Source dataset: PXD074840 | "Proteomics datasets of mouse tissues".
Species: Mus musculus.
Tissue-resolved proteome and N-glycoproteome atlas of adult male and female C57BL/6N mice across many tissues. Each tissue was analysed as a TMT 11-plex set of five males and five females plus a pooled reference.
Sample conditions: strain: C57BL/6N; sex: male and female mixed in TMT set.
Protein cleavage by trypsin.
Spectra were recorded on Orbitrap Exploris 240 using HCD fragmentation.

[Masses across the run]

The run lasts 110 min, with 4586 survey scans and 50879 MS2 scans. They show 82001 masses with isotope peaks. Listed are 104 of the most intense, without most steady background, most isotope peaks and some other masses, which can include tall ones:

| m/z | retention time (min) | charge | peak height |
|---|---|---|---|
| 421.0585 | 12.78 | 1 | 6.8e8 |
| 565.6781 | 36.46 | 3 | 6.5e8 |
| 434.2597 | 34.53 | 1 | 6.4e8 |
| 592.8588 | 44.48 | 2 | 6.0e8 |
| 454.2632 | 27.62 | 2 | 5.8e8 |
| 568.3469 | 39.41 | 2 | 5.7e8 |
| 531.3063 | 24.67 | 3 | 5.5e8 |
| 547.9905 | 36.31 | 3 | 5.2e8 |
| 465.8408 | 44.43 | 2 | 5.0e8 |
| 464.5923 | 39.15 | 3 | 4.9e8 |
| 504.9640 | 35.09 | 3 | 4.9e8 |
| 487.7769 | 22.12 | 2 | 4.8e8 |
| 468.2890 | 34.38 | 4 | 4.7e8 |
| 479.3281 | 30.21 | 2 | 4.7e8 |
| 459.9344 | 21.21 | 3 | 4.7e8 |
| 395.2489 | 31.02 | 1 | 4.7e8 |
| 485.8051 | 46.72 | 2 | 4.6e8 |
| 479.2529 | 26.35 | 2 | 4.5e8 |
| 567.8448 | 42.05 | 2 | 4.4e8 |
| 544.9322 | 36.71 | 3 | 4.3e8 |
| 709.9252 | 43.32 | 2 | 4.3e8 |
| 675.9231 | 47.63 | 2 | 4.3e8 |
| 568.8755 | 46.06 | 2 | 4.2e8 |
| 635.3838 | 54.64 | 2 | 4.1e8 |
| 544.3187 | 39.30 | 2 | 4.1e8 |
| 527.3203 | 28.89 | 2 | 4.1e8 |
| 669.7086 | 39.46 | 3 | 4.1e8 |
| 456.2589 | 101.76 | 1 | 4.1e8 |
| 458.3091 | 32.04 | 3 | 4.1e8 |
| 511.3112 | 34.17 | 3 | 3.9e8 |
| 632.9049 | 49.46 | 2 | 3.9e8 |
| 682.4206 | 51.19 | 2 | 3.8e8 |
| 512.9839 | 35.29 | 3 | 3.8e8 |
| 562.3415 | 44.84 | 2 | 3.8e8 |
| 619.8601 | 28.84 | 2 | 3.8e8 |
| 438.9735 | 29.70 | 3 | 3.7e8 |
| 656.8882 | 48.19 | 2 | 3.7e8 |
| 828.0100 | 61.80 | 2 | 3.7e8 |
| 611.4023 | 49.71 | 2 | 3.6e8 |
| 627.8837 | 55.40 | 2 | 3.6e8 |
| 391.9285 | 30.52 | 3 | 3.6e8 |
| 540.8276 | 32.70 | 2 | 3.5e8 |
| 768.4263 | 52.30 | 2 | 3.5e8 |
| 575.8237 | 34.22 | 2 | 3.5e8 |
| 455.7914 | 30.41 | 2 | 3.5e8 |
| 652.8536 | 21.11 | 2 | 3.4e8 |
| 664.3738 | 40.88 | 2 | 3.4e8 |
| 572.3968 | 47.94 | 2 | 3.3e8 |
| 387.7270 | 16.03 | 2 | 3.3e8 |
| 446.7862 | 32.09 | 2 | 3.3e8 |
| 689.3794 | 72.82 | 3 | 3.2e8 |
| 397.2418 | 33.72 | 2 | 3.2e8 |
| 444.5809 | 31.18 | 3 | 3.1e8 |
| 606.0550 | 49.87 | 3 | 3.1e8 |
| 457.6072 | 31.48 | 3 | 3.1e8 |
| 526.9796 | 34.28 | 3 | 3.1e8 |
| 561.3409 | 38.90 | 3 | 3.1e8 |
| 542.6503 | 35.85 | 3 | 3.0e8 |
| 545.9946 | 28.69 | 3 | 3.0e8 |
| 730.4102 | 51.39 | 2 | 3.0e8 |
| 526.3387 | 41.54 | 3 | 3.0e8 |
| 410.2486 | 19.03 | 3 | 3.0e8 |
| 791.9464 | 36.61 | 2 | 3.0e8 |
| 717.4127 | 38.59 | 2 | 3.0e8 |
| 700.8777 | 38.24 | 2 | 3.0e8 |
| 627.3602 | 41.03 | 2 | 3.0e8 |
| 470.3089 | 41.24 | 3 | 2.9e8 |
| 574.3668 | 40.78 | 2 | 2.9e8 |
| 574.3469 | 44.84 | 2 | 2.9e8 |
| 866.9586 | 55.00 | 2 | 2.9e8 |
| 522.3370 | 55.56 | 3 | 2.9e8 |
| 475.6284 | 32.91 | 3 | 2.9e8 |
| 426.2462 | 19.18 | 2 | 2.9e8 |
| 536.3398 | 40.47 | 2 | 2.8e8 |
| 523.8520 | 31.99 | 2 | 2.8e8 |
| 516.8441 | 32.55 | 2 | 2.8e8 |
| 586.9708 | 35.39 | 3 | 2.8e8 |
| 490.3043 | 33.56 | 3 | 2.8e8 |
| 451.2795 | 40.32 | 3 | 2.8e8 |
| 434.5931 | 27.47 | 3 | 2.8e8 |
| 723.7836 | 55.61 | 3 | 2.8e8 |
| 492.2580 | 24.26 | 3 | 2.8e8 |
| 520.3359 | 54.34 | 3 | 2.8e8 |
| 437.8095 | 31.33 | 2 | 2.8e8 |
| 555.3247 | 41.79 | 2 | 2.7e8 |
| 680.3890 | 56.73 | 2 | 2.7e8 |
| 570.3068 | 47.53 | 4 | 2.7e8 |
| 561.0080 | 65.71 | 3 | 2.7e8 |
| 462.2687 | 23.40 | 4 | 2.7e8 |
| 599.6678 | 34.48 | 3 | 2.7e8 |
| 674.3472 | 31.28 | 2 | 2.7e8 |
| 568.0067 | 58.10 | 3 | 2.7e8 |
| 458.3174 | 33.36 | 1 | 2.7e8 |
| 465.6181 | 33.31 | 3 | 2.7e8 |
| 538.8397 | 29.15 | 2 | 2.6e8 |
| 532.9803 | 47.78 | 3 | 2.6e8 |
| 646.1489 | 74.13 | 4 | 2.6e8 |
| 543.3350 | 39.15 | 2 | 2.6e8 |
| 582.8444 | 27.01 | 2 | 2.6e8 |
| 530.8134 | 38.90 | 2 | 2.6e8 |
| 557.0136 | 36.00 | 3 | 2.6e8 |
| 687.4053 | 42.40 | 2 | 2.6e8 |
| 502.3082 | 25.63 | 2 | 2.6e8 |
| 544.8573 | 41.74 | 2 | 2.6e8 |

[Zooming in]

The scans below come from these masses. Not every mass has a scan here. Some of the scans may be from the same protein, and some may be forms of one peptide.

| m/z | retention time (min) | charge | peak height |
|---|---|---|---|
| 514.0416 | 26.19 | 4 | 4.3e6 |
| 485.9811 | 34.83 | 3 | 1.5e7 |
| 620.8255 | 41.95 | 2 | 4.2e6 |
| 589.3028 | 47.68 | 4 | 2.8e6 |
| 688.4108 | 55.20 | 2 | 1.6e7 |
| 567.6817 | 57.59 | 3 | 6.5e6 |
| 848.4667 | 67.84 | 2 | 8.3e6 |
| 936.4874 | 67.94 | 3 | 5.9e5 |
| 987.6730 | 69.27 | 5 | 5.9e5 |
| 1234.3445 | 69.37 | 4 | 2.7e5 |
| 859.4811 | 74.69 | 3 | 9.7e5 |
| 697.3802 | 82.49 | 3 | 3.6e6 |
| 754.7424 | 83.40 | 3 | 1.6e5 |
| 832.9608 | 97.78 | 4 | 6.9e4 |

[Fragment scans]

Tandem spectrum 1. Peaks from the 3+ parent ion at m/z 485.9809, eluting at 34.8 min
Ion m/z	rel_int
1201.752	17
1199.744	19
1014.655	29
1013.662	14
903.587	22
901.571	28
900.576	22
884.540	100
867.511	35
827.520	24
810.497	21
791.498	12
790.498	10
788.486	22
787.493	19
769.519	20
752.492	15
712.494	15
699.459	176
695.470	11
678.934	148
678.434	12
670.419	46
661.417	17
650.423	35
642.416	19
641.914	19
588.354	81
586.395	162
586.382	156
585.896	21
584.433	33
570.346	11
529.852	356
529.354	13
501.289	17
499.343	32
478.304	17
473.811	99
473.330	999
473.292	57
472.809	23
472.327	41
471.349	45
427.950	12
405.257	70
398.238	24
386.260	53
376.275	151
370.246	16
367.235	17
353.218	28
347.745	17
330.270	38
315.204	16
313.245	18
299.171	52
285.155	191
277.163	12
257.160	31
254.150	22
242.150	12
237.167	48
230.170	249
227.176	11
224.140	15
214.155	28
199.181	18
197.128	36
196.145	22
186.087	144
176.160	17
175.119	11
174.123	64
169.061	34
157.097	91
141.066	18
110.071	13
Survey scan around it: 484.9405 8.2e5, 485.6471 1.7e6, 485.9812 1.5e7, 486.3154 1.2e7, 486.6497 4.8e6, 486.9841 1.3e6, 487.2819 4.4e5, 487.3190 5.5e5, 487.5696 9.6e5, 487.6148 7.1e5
Rank 1: VGQLLK[TMT6plex]DPK[TMT6plex], confident
Source protein: ATP synthase peripheral stalk subunit OSCP, mitochondrial (Atp5po, Q9DB20)
Marked peaks:
ion	m/z
b2	157.097
int GQ	186.087
int LL-28	199.181
int QL-28	214.155
int LL	227.176
tag ion	230.170
y2^2+	237.167
int QL	242.150
a3	257.160
b3	285.155
int GQL	299.171
a4	370.246
y1	376.275
b4	398.238
int LK[TMT6plex]	471.349
int K[TMT6plex]D	473.292
y2	473.330
y5^2+	529.852
y3-18	570.346
int LLK[TMT6plex]	584.433
y6^2+	586.395
y3	588.354
y7-17^2+	641.914
y7-17^2+ isotope	642.416
y7^2+	650.423
y8-17^2+	670.419
y8^2+	678.934
int LLK[TMT6plex]D	699.459
int QLLK[TMT6plex]	712.494

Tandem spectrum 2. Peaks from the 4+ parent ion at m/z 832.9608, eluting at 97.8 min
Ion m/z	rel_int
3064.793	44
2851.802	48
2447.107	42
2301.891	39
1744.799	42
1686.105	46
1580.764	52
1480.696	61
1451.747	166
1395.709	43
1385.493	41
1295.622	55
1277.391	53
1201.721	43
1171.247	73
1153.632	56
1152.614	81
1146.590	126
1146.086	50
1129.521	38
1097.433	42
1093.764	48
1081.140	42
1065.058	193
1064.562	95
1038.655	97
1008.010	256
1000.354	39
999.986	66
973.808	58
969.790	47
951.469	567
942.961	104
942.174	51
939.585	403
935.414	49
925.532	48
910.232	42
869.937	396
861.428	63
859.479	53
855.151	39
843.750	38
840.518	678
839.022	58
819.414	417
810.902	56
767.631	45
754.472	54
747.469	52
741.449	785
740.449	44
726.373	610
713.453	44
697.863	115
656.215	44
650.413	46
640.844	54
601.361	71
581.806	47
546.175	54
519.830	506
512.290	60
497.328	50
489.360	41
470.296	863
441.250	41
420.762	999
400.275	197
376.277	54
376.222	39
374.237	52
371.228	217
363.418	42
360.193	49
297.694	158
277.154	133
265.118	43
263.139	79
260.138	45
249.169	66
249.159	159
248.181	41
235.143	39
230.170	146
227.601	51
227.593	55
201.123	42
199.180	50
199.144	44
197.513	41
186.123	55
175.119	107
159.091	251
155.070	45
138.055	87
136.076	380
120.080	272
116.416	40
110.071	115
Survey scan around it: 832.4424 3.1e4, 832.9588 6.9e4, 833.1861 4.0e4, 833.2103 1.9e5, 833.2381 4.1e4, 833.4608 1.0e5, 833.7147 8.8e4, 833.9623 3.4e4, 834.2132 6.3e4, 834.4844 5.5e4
Rank 1: [TMT6plex]-VAPPFVVVYLIYTWGNQEFEQSK[TMT6plex]R, confident
Source protein: Cytochrome b-c1 complex subunit 8 (Uqcrq, Q9CQ69)
Marked peaks:
ion	m/z
imm. F	120.080
imm. Y	136.076
imm. W	159.091
y1	175.119
int VV	199.144
tag ion	230.170
int VY-28	235.143
int YL-28	249.159
int VY	263.139
int YT	265.118
int YL	277.154
y4^2+	374.237
int VYL	376.222
b2	400.275
int PPFV	441.250
b3	497.328
y6^2+	512.290
y8^2+	640.844
y9^2+	697.863
a5	713.453
y10^2+	726.373
b5	741.449
y4	747.469
y11-17^2+	810.902
y11^2+	819.414
b6	840.518
y5-17	859.479
y12-17^2+	861.428
y12^2+	869.937
b7	939.585
y13-17^2+	942.961
y13^2+	951.469
y14^2+	1008.010
b8	1038.655
y15^2+	1064.562
y15^2+ isotope	1065.058
y16^2+	1146.086
y16^2+ isotope	1146.590
y7	1152.614
b9	1201.721
y10	1451.747

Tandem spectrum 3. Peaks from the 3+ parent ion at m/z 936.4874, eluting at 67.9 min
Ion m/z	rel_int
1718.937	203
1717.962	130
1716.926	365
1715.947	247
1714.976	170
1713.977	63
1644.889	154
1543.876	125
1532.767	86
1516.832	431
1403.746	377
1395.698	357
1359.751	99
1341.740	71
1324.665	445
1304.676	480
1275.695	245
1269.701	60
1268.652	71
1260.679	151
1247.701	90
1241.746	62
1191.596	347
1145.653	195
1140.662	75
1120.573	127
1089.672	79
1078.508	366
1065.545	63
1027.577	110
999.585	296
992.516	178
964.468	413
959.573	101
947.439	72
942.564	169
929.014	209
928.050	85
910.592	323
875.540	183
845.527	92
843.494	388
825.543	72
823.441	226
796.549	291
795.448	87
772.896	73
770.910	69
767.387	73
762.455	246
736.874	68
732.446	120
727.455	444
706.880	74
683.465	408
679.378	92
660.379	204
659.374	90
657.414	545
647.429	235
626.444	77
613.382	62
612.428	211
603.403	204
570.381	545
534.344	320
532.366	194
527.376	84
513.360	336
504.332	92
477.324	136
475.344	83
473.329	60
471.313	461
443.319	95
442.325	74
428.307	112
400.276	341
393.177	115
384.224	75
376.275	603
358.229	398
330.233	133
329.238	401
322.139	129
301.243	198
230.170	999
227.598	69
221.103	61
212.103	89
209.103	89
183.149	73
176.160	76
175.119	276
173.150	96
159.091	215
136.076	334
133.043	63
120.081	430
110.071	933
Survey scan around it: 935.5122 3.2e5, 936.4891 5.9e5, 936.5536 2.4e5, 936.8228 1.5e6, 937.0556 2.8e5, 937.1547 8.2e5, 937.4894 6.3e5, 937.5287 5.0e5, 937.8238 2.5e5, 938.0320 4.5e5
Rank 1: [TMT6plex]-VLSGAWVGFEHAGFQGQQYVLER, confident
Source protein: Beta-crystallin A4 (Cryba4, Q9JJV0)
Marked peaks:
ion	m/z
imm. H	110.071
imm. F	120.081
imm. Y	136.076
imm. W	159.091
y1	175.119
tag ion	230.170
a1	301.243
b1	329.238
b2	442.325
b5	657.414
y5	679.378
b11^2+	706.880
b13^2+	770.910
b6	843.494
b7	942.564
y8	992.516
b8	999.585
y9	1120.573
a10	1247.701
b10	1275.695
y11	1324.665
y12	1395.698
y13	1532.767

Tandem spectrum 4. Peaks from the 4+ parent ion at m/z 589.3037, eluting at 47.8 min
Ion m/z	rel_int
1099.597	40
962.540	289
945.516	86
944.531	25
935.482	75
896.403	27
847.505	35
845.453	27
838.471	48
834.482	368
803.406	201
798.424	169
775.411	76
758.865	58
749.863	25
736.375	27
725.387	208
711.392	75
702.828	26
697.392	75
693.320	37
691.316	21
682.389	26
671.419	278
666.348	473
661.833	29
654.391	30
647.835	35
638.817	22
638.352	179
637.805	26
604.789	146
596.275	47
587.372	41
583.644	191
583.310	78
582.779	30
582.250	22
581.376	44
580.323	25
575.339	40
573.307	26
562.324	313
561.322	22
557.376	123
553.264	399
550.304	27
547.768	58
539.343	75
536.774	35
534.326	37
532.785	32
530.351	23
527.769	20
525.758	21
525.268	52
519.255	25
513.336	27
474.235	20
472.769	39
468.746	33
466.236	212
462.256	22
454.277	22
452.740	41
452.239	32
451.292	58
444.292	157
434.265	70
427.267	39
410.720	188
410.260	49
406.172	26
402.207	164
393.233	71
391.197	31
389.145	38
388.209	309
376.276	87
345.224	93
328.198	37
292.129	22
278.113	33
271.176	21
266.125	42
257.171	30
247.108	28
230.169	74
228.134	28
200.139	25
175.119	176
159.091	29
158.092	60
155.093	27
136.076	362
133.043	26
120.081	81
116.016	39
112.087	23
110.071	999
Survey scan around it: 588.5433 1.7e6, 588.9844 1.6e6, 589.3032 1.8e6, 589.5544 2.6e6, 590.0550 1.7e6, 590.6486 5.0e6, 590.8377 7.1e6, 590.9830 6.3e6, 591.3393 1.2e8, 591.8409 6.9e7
Rank 1: [TMT6plex]-GFQYILESDHHSGDYK[TMT6plex], fairly confident
Source protein: Beta-crystallin A4 (Cryba4, Q9JJV0)
Marked peaks:
ion	m/z
imm. H	110.071
imm. F	120.081
imm. Y	136.076
y1	376.276
b2	434.265
y7-18^2+	527.769
a3	534.326
y7^2+	536.774
y2	539.343
b3	562.324
y9^2+	637.805
y10-18^2+	693.320
a4	697.392
y4	711.392
b4	725.387
y11-18^2+	749.863
y11^2+	758.865
y5	798.424
b5	838.471
y6	935.482

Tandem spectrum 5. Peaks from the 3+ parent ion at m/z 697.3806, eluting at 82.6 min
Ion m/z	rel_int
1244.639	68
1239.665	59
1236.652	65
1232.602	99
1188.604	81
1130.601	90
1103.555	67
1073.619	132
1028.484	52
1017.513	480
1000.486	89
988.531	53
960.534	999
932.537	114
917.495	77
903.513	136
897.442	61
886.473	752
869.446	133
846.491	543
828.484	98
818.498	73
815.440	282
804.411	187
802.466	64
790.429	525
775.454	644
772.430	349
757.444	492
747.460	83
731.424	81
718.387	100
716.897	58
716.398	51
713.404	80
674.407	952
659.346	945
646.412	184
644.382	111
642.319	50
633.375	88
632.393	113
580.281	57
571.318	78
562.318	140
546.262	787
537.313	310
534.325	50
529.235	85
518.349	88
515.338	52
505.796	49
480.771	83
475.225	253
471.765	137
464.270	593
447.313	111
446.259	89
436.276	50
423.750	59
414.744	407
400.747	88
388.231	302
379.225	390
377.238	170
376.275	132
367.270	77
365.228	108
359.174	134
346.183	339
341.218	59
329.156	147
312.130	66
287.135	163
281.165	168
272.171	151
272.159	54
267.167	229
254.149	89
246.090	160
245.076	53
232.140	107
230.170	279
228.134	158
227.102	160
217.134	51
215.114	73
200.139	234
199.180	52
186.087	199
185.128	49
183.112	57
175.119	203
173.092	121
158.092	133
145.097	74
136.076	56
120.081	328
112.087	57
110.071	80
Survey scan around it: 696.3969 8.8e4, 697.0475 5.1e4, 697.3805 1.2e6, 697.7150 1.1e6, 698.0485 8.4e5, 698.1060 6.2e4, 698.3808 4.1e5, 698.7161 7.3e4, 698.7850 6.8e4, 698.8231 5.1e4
Rank 1: [TMT6plex]-FSPLTANLMNLLAENGR, confident
Source protein: ATP synthase peripheral stalk subunit OSCP, mitochondrial (Atp5po, Q9DB20)
Marked peaks:
ion	m/z
imm. R-17	112.087
imm. F	120.081
int TA-28	145.097
y1-17	158.092
int TA	173.092
y1	175.119
int LA	185.128
int AN	186.087
int NL-28	200.139
y2-17	215.114
int NL	228.134
tag ion	230.170
y2	232.140
int MN	246.090
int TAN	287.135
y3-17	329.156
int NLL	341.218
y3	346.183
int NLM	359.174
b1	377.238
a2	436.276
b2-18	446.259
b2	464.270
y4	475.225
y5-17	529.235
y5	546.262
y6-17	642.319
a4	646.412
y6	659.346
b4	674.407
a5	747.460
b5-18	757.444
y7	772.430
b5	775.454
a6	818.498
b6-18	828.484
b6	846.491
y8-17	869.446
y8	886.473
a7	932.537
b7	960.534
y9-17	1000.486
y9	1017.513
b8	1073.619
y10	1130.601
y11	1244.639
Probable second peptide in the scan: [TMT6plex]-TIAEC[Carbamidomethyl]LADELINAAK[TMT6plex] (3+, m/z 697.39): y1 376.275, y2 447.313, b3 515.338, y3 518.349, y4 632.393, b4 644.382, b5 804.411, b6 917.495, b7 988.531, b8 1103.555, b9 1232.602

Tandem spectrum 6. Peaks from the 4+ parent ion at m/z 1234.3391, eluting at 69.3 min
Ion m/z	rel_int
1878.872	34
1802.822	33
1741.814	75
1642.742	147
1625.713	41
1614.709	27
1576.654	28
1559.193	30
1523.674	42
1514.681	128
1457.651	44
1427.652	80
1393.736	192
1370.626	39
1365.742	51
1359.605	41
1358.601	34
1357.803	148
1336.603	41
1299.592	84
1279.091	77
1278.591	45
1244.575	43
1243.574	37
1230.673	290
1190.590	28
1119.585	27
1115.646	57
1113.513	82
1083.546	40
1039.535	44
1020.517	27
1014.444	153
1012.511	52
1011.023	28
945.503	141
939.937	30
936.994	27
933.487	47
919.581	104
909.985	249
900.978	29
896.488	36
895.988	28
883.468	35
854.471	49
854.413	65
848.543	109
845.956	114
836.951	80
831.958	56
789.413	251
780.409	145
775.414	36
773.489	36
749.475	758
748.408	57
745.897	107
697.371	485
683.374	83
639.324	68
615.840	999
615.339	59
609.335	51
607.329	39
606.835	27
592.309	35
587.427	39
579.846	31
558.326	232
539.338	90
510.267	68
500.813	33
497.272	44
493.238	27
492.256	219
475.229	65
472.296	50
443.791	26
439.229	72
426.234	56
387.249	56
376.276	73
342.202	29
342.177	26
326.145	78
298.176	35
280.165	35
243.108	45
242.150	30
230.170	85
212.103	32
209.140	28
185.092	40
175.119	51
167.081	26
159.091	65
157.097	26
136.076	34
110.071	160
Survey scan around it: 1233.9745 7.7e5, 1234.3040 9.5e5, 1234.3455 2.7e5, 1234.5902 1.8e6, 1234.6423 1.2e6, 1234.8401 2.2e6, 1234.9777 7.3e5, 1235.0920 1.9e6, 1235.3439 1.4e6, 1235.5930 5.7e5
Rank 1: [TMT6plex]-K[TMT6plex]GELNDDYPSLQAMGWDGTEVGSFHVQSGAWVC[Carbamidomethyl]SQFPGYR, confident
Source protein: Beta-crystallin A4 (Cryba4, Q9JJV0)
Marked peaks:
ion	m/z
imm. H	110.071
imm. Y	136.076
int VG	157.097
imm. W	159.091
int PS-18	167.081
y1	175.119
int PS	185.092
tag ion	230.170
int LQ	242.150
int PSL-18	280.165
int PSL	298.176
b3^2+	387.249
int PSLQ	426.234
b4^2+	443.791
y4-17	475.229
y4	492.256
int PSLQA	497.272
b5^2+	500.813
b6^2+	558.326
b1	587.427
b7-18^2+	606.835
b7-17^2+	607.329
b7^2+	615.840
y5	639.324
b8^2+	697.371
b9^2+	745.897
b3	773.489
b10-18^2+	780.409
b10^2+	789.413
b11-18^2+	836.951
b11^2+	845.956
y7	854.413
b12-18^2+	900.978
b12^2+	909.985
b13-17^2+	936.994
y16^2+	939.937
b13^2+	945.503
b14^2+	1011.023
y8	1014.444
b15^2+	1039.535
y9	1113.513
b6	1115.646
b7	1230.673
y23^2+	1278.591
y23^2+ isotope	1279.091
y10	1299.592
a8	1365.742
y11	1370.626
b8	1393.736
y12	1427.652
y26^2+	1457.651
y13	1514.681
y14-17	1625.713
y14	1642.742
y15	1741.814
y16	1878.872

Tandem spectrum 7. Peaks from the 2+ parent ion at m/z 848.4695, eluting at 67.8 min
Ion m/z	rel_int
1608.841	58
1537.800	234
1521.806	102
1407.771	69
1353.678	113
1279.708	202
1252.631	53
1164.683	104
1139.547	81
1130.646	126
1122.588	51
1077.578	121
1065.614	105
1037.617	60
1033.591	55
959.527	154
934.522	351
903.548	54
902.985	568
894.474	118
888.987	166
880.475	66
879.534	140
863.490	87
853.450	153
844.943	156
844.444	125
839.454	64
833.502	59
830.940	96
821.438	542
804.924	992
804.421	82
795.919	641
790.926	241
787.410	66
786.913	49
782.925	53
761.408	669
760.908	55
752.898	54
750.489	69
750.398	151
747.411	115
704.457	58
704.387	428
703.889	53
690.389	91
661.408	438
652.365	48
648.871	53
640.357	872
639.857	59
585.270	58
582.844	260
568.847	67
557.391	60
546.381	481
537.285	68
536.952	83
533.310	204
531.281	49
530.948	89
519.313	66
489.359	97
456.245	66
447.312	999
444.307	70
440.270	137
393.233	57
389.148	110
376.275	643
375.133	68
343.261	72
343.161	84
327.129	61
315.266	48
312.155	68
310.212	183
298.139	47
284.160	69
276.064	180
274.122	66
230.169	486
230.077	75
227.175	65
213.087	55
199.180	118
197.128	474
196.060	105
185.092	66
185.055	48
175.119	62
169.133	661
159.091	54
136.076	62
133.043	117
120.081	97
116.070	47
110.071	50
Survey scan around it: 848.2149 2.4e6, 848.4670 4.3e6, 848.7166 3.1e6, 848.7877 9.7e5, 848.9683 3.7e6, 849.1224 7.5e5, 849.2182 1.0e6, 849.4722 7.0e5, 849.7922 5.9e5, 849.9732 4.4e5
Rank 1: [TMT6plex]-LTIFEQENFLGR, fairly confident
Source protein: Beta-crystallin A4 (Cryba4, Q9JJV0)
Marked peaks:
ion	m/z
imm. F	120.081
y1	175.119
tag ion	230.169
b1	343.261
b2	444.307
b3	557.391
b4	704.457
b5	833.502
p-18^2+	839.454
y9	1139.547
y10	1252.631
y11	1353.678
b11	1521.806

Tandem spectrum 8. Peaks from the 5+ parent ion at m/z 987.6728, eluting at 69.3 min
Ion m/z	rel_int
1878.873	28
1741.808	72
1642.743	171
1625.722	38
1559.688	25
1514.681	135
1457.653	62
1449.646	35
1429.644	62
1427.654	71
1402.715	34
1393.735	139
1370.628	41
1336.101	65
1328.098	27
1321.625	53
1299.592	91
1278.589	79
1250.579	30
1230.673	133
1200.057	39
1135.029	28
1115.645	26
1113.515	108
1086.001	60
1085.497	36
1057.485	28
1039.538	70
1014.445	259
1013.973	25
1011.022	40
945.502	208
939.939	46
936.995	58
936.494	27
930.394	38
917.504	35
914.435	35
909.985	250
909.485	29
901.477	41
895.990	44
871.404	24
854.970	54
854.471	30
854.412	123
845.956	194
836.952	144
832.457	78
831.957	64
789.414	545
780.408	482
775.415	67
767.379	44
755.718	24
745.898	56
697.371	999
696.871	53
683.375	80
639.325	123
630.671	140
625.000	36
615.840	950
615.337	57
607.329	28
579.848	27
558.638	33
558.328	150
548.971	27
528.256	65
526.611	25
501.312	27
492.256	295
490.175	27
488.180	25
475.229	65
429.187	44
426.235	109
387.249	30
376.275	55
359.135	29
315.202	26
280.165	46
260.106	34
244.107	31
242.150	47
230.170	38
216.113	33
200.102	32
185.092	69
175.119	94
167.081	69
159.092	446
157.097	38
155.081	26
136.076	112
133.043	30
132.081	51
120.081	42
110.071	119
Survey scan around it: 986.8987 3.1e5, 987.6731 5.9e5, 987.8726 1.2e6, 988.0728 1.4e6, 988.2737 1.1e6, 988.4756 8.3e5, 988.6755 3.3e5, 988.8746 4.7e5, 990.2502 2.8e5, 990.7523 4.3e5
Same neutral mass as scan 6, in a different charge state and at about the same time. Shared peaks include that scan's y12, y13, y14, y15, y16, y16^2+, y23^2+ and y26^2+.
Rank 1: [TMT6plex]-K[TMT6plex]GELNDDYPSLQAMGWDGTEVGSFHVQSGAWVC[Carbamidomethyl]SQFPGYR, confident
Source protein: Beta-crystallin A4 (Cryba4, Q9JJV0)
Marked peaks:
ion	m/z
imm. H	110.071
imm. F	120.081
imm. C(cam)	133.043
imm. Y	136.076
int PG	155.081
int VG	157.097
imm. W	159.092
int PS-18	167.081
y1	175.119
int PS	185.092
int QA	200.102
int GW-28	216.113
tag ion	230.170
int LQ	242.150
int GW	244.107
int VC[Carbamidomethyl]	260.106
int GWD	359.135
b3^2+	387.249
int PSLQ	426.235
int GSFH	429.187
y4-17	475.229
int MGWD	490.175
y4	492.256
b6^2+	558.328
b7-17^2+	607.329
b7^2+	615.840
y5	639.325
b8^2+	697.371
b9^2+	745.898
y6	767.379
b10-18^2+	780.408
b10^2+	789.414
b11-18^2+	836.952
b11^2+	845.956
y7	854.412
y15^2+	871.404
b12-17^2+	901.477
b12^2+	909.985
b13-18^2+	936.494
b13-17^2+	936.995
y16^2+	939.939
b13^2+	945.502
b14^2+	1011.022
y8	1014.445
b15^2+	1039.538
y19^2+	1085.497
y19^2+ isotope	1086.001
y9	1113.515
b6	1115.645
y20^2+	1135.029
b7	1230.673
y23^2+	1278.589
y10	1299.592
y24^2+	1336.101
y11	1370.628
b8	1393.735
y12	1427.654
y26^2+	1457.653
y13	1514.681
y14-17	1625.722
y14	1642.743
y15	1741.808
y16	1878.873

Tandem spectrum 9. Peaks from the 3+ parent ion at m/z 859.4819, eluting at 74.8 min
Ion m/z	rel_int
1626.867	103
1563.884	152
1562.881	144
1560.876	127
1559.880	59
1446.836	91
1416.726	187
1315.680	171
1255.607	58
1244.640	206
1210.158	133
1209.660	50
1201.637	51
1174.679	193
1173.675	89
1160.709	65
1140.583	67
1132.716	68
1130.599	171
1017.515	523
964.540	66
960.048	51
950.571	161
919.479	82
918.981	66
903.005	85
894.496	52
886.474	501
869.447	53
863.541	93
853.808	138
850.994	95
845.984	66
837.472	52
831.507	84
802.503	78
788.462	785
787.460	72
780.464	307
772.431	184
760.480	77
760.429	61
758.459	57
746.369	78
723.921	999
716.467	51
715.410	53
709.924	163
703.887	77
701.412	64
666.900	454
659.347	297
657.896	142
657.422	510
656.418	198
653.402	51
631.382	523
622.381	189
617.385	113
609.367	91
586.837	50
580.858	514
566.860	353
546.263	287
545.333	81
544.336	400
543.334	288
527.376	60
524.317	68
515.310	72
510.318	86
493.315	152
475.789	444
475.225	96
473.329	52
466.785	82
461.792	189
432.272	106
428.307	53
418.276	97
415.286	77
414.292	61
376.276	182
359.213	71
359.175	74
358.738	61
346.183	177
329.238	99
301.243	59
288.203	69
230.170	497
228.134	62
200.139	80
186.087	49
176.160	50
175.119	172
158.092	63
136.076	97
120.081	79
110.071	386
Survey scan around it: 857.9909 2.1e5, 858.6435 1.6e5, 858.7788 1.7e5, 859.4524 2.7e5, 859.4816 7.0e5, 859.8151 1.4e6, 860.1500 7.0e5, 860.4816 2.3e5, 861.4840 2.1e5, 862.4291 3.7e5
Against scan 5, this peptide measures about 486.30 Da heavier. Recurring here: that scan's y4, y5, y6, y7, y8, y9, y10 and y11. Moved by the same mass: scan 5's b1 to 863.541 (b3 here), b2 to 950.571 (b4 here), b4 to 1160.709 (b6 here), b7 to 1446.836 (b9 here).
Rank 1: [TMT6plex]-EK[TMT6plex]FSPLTANLMNLLAENGR, confident
Source protein: ATP synthase peripheral stalk subunit OSCP, mitochondrial (Atp5po, Q9DB20)
Marked peaks:
ion	m/z
imm. F	120.081
y1-17	158.092
y1	175.119
int AN	186.087
int NL-28	200.139
int NL	228.134
tag ion	230.170
y3	346.183
b2^2+	358.738
int NLM	359.175
b1	359.213
b3^2+	432.272
b4-18^2+	466.785
y4	475.225
b4^2+	475.789
b5-18^2+	515.310
b5^2+	524.317
y5	546.263
b6^2+	580.858
b7-18^2+	622.381
b7^2+	631.382
b8-18^2+	657.896
y6	659.347
b8^2+	666.900
b9-17^2+	715.410
b2	716.467
b9^2+	723.921
y7	772.431
b10^2+	780.464
b11-17^2+	837.472
b11^2+	845.984
p-17^3+	853.808
b3	863.541
y8-17	869.447
y8	886.474
b12-17^2+	894.496
b12^2+	903.005
b4	950.571
y9	1017.515
y10	1130.599
a6	1132.716
b6	1160.709
y11	1244.640
y12	1315.680
y13	1416.726
b9	1446.836
y15	1626.867

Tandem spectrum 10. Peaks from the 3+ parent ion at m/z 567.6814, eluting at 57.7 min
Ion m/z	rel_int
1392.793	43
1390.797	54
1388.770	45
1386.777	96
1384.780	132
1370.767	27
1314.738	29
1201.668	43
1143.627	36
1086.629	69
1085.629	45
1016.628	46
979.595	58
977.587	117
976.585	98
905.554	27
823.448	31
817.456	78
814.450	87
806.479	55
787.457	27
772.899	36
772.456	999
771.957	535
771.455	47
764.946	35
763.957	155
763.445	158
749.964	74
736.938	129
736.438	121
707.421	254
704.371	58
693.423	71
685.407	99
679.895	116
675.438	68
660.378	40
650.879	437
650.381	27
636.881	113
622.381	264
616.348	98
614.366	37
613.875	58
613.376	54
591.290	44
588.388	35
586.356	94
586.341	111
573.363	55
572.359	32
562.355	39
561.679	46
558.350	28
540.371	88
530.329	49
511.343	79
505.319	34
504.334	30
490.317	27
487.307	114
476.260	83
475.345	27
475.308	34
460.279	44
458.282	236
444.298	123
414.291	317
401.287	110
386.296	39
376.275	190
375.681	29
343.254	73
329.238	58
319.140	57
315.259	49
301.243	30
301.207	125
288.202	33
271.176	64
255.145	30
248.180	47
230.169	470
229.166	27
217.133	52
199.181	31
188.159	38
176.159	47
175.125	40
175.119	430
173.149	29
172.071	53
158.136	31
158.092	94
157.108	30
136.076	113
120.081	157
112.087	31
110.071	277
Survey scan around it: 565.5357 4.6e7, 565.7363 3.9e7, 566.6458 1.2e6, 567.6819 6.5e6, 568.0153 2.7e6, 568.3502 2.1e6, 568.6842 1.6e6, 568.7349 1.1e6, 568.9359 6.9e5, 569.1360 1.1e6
Rank 1: [TMT6plex]-LDQVEK[TMT6plex]ELLR, confident
Source protein: ATP synthase peripheral stalk subunit OSCP, mitochondrial (Atp5po, Q9DB20)
Marked peaks:
ion	m/z
imm. R-17	112.087
y1-18	157.108
y1-17	158.092
y1	175.119
tag ion	230.169
y2-17	271.176
y2	288.202
a1	315.259
b1	343.254
y3	401.287
y5^2+	444.298
b2	458.282
y4	530.329
y7^2+	558.350
p-18^3+	561.679
b3	586.341
b6^2+	586.356
y8-18^2+	613.376
y8-18^2+ isotope	613.875
int EK[TMT6plex]E	616.348
y8^2+	622.381
b7^2+	650.879
y9^2+	679.895
b4	685.407
b8^2+	707.421
b9^2+	763.957
b5	814.450
y6	1016.628

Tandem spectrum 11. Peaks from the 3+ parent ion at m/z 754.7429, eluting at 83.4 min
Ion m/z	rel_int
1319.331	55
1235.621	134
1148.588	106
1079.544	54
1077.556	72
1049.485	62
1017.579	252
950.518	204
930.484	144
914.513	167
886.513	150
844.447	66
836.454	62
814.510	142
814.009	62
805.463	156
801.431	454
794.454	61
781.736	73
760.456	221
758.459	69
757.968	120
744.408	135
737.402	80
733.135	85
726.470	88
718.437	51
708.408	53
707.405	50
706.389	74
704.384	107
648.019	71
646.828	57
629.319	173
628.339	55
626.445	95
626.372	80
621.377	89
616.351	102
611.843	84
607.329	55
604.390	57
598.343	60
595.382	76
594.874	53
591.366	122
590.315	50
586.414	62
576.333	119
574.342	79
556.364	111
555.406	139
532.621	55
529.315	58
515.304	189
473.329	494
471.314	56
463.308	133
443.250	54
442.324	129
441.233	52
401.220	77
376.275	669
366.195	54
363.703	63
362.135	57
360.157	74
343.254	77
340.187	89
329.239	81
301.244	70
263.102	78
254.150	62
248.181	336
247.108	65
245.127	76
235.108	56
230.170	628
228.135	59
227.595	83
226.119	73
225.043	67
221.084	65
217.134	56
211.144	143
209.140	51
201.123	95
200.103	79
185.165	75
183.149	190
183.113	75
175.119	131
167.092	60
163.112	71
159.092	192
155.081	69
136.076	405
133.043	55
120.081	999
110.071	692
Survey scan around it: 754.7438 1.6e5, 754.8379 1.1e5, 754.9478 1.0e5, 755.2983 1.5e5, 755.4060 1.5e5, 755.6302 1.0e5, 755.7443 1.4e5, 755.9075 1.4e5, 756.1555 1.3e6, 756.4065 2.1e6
Rank 1: [TMT6plex]-LGN[Deamidated]TQGIISAFSTIMSVHR, confident
Source protein: ATP synthase peripheral stalk subunit OSCP, mitochondrial (Atp5po, Q9DB20)
Marked peaks:
ion	m/z
imm. H	110.071
imm. F	120.081
y1	175.119
tag ion	230.170
b1	343.254
b3	515.304
b4-18	598.343
b4	616.351
y5	629.319
b5	744.408
b6	801.431
b7	914.513
y8	930.484
y9	1077.556
y10	1148.588
y11	1235.621

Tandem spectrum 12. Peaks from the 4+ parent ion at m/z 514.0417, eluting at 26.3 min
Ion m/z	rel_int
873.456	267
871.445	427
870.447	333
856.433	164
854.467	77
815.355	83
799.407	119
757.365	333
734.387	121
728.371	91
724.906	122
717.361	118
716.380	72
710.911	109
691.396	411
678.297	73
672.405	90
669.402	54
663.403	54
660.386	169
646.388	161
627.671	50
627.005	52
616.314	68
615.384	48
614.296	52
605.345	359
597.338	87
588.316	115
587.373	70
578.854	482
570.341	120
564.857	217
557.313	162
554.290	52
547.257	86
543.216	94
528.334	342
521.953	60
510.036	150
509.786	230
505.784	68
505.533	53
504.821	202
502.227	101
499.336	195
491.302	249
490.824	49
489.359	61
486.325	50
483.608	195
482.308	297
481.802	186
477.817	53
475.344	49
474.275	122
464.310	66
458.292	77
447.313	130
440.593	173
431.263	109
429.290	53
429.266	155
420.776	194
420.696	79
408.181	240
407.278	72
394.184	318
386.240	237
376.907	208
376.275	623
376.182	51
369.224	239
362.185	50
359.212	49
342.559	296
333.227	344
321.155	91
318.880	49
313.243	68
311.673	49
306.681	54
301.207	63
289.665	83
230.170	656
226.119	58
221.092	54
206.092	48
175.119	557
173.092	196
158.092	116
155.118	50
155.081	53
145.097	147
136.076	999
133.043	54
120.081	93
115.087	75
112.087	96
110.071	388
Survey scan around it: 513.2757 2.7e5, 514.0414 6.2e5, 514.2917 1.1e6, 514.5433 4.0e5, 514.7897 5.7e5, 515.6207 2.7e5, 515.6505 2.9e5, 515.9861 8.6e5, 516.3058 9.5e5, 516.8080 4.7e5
Rank 1: [TMT6plex]-RK[TMT6plex]NPAMYENDK[TMT6plex], confident
Source protein: Cytochrome b-c1 complex subunit 8 (Uqcrq, Q9CQ69)
Marked peaks:
ion	m/z
imm. R-17	112.087
imm. Y	136.076
tag ion	230.170
b4^3+	318.880
b5^3+	342.559
y1	376.275
b6^3+	386.240
b3-17^2+	420.776
b3^2+	429.290
b7^3+	440.593
y2-17	474.275
b4^2+	477.817
b8^3+	483.608
y2	491.302
b5-17^2+	504.821
p-17^4+	509.786
p-17^4+ isotope	510.036
b6-17^2+	570.341
b6^2+	578.854
y3-17	588.316
y3	605.345
b7^2+	660.386
y4-18	716.380
y4-17	717.361
b8^2+	724.906
y4	734.387

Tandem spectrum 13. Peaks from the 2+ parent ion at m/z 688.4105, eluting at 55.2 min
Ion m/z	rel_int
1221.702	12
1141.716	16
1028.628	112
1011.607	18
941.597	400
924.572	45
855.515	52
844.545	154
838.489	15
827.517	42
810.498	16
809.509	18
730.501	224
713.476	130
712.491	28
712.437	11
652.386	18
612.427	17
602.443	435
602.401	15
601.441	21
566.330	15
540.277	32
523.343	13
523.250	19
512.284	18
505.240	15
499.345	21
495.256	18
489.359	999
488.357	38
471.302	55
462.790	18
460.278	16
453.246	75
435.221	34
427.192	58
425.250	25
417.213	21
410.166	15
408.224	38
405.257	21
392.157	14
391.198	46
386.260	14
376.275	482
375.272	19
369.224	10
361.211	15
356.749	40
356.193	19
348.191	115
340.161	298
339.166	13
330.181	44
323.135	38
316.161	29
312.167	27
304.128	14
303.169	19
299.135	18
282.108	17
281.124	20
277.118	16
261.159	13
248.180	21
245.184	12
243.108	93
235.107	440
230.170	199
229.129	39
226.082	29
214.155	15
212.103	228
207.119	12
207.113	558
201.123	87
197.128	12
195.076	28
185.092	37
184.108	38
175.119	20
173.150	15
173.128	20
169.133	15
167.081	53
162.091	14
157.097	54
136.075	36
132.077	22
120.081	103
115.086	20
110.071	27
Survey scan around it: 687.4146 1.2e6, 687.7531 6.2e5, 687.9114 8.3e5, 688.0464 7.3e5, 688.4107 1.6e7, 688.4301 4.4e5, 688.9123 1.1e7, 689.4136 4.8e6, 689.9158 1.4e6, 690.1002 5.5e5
Rank 1: SFLSPNQILK[TMT6plex], confident
Source protein: ATP synthase peripheral stalk subunit OSCP, mitochondrial (Atp5po, Q9DB20)
Marked peaks:
ion	m/z
imm. F	120.081
int SP-28	157.097
int SP-18	167.081
int LS-28	173.128
int PN-28	184.108
int SP	185.092
int LS	201.123
a2	207.113
int PN	212.103
tag ion	230.170
b2	235.107
int NQ	243.108
int FL	261.159
int SPN-18	281.124
int SPN	299.135
b3-18	330.181
int PNQ	340.161
b3	348.191
int NQI	356.193
y1	376.275
b4-18	417.213
int SPNQ	427.192
b4	435.221
int PNQI	453.246
y6-17^2+	462.790
y6^2+	471.302
y2	489.359
int PNQIL	566.330
y3	602.443
y4-18	712.491
y4-17	713.476
y4	730.501
y5-17	827.517
y5	844.545
y6-17	924.572
y6	941.597
y7-17	1011.607
y7	1028.628
y8	1141.716

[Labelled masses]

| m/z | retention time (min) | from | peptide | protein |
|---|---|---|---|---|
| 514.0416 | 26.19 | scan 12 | [TMT6plex]-RK[TMT6plex]NPAMYENDK[TMT6plex] | Uqcrq |
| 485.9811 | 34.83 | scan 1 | VGQLLK[TMT6plex]DPK[TMT6plex] | Atp5po |
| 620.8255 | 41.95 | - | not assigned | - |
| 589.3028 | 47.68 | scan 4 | [TMT6plex]-GFQYILESDHHSGDYK[TMT6plex] | Cryba4 |
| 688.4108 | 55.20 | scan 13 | SFLSPNQILK[TMT6plex] | Atp5po |
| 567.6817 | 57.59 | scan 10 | [TMT6plex]-LDQVEK[TMT6plex]ELLR | Atp5po |
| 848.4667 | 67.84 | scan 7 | [TMT6plex]-LTIFEQENFLGR | Cryba4 |
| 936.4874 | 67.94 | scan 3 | [TMT6plex]-VLSGAWVGFEHAGFQGQQYVLER | Cryba4 |
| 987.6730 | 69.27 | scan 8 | [TMT6plex]-K[TMT6plex]GELNDDYPSLQAMGWDGTEVGSFHVQSGAWVC[Carbamidomethyl]SQFPGYR | Cryba4 |
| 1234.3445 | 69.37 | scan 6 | [TMT6plex]-K[TMT6plex]GELNDDYPSLQAMGWDGTEVGSFHVQSGAWVC[Carbamidomethyl]SQFPGYR | Cryba4 |
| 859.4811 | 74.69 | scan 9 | [TMT6plex]-EK[TMT6plex]FSPLTANLMNLLAENGR | Atp5po |
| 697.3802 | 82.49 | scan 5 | [TMT6plex]-FSPLTANLMNLLAENGR | Atp5po |
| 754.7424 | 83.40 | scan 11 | [TMT6plex]-LGN[Deamidated]TQGIISAFSTIMSVHR | Atp5po |
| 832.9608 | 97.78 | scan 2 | [TMT6plex]-VAPPFVVVYLIYTWGNQEFEQSK[TMT6plex]R | Uqcrq |

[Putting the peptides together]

- Scans 1, 5, 9, 10, 11 and 13: 6 peptides of ATP synthase peripheral stalk subunit OSCP, mitochondrial (Atp5po, Q9DB20). These scans cover residues 55-73, 99-136 and 163-172 of its 213 residues.
- Scans 2 and 12: 2 peptides of Cytochrome b-c1 complex subunit 8 (Uqcrq, Q9CQ69). These scans cover residues 49-82 of its 82 residues.
- Scans 3, 4, 6, 7 and 8: 4 peptides of Beta-crystallin A4 (Cryba4, Q9JJV0). These scans cover residues 49-71 and 107-174 of its 196 residues.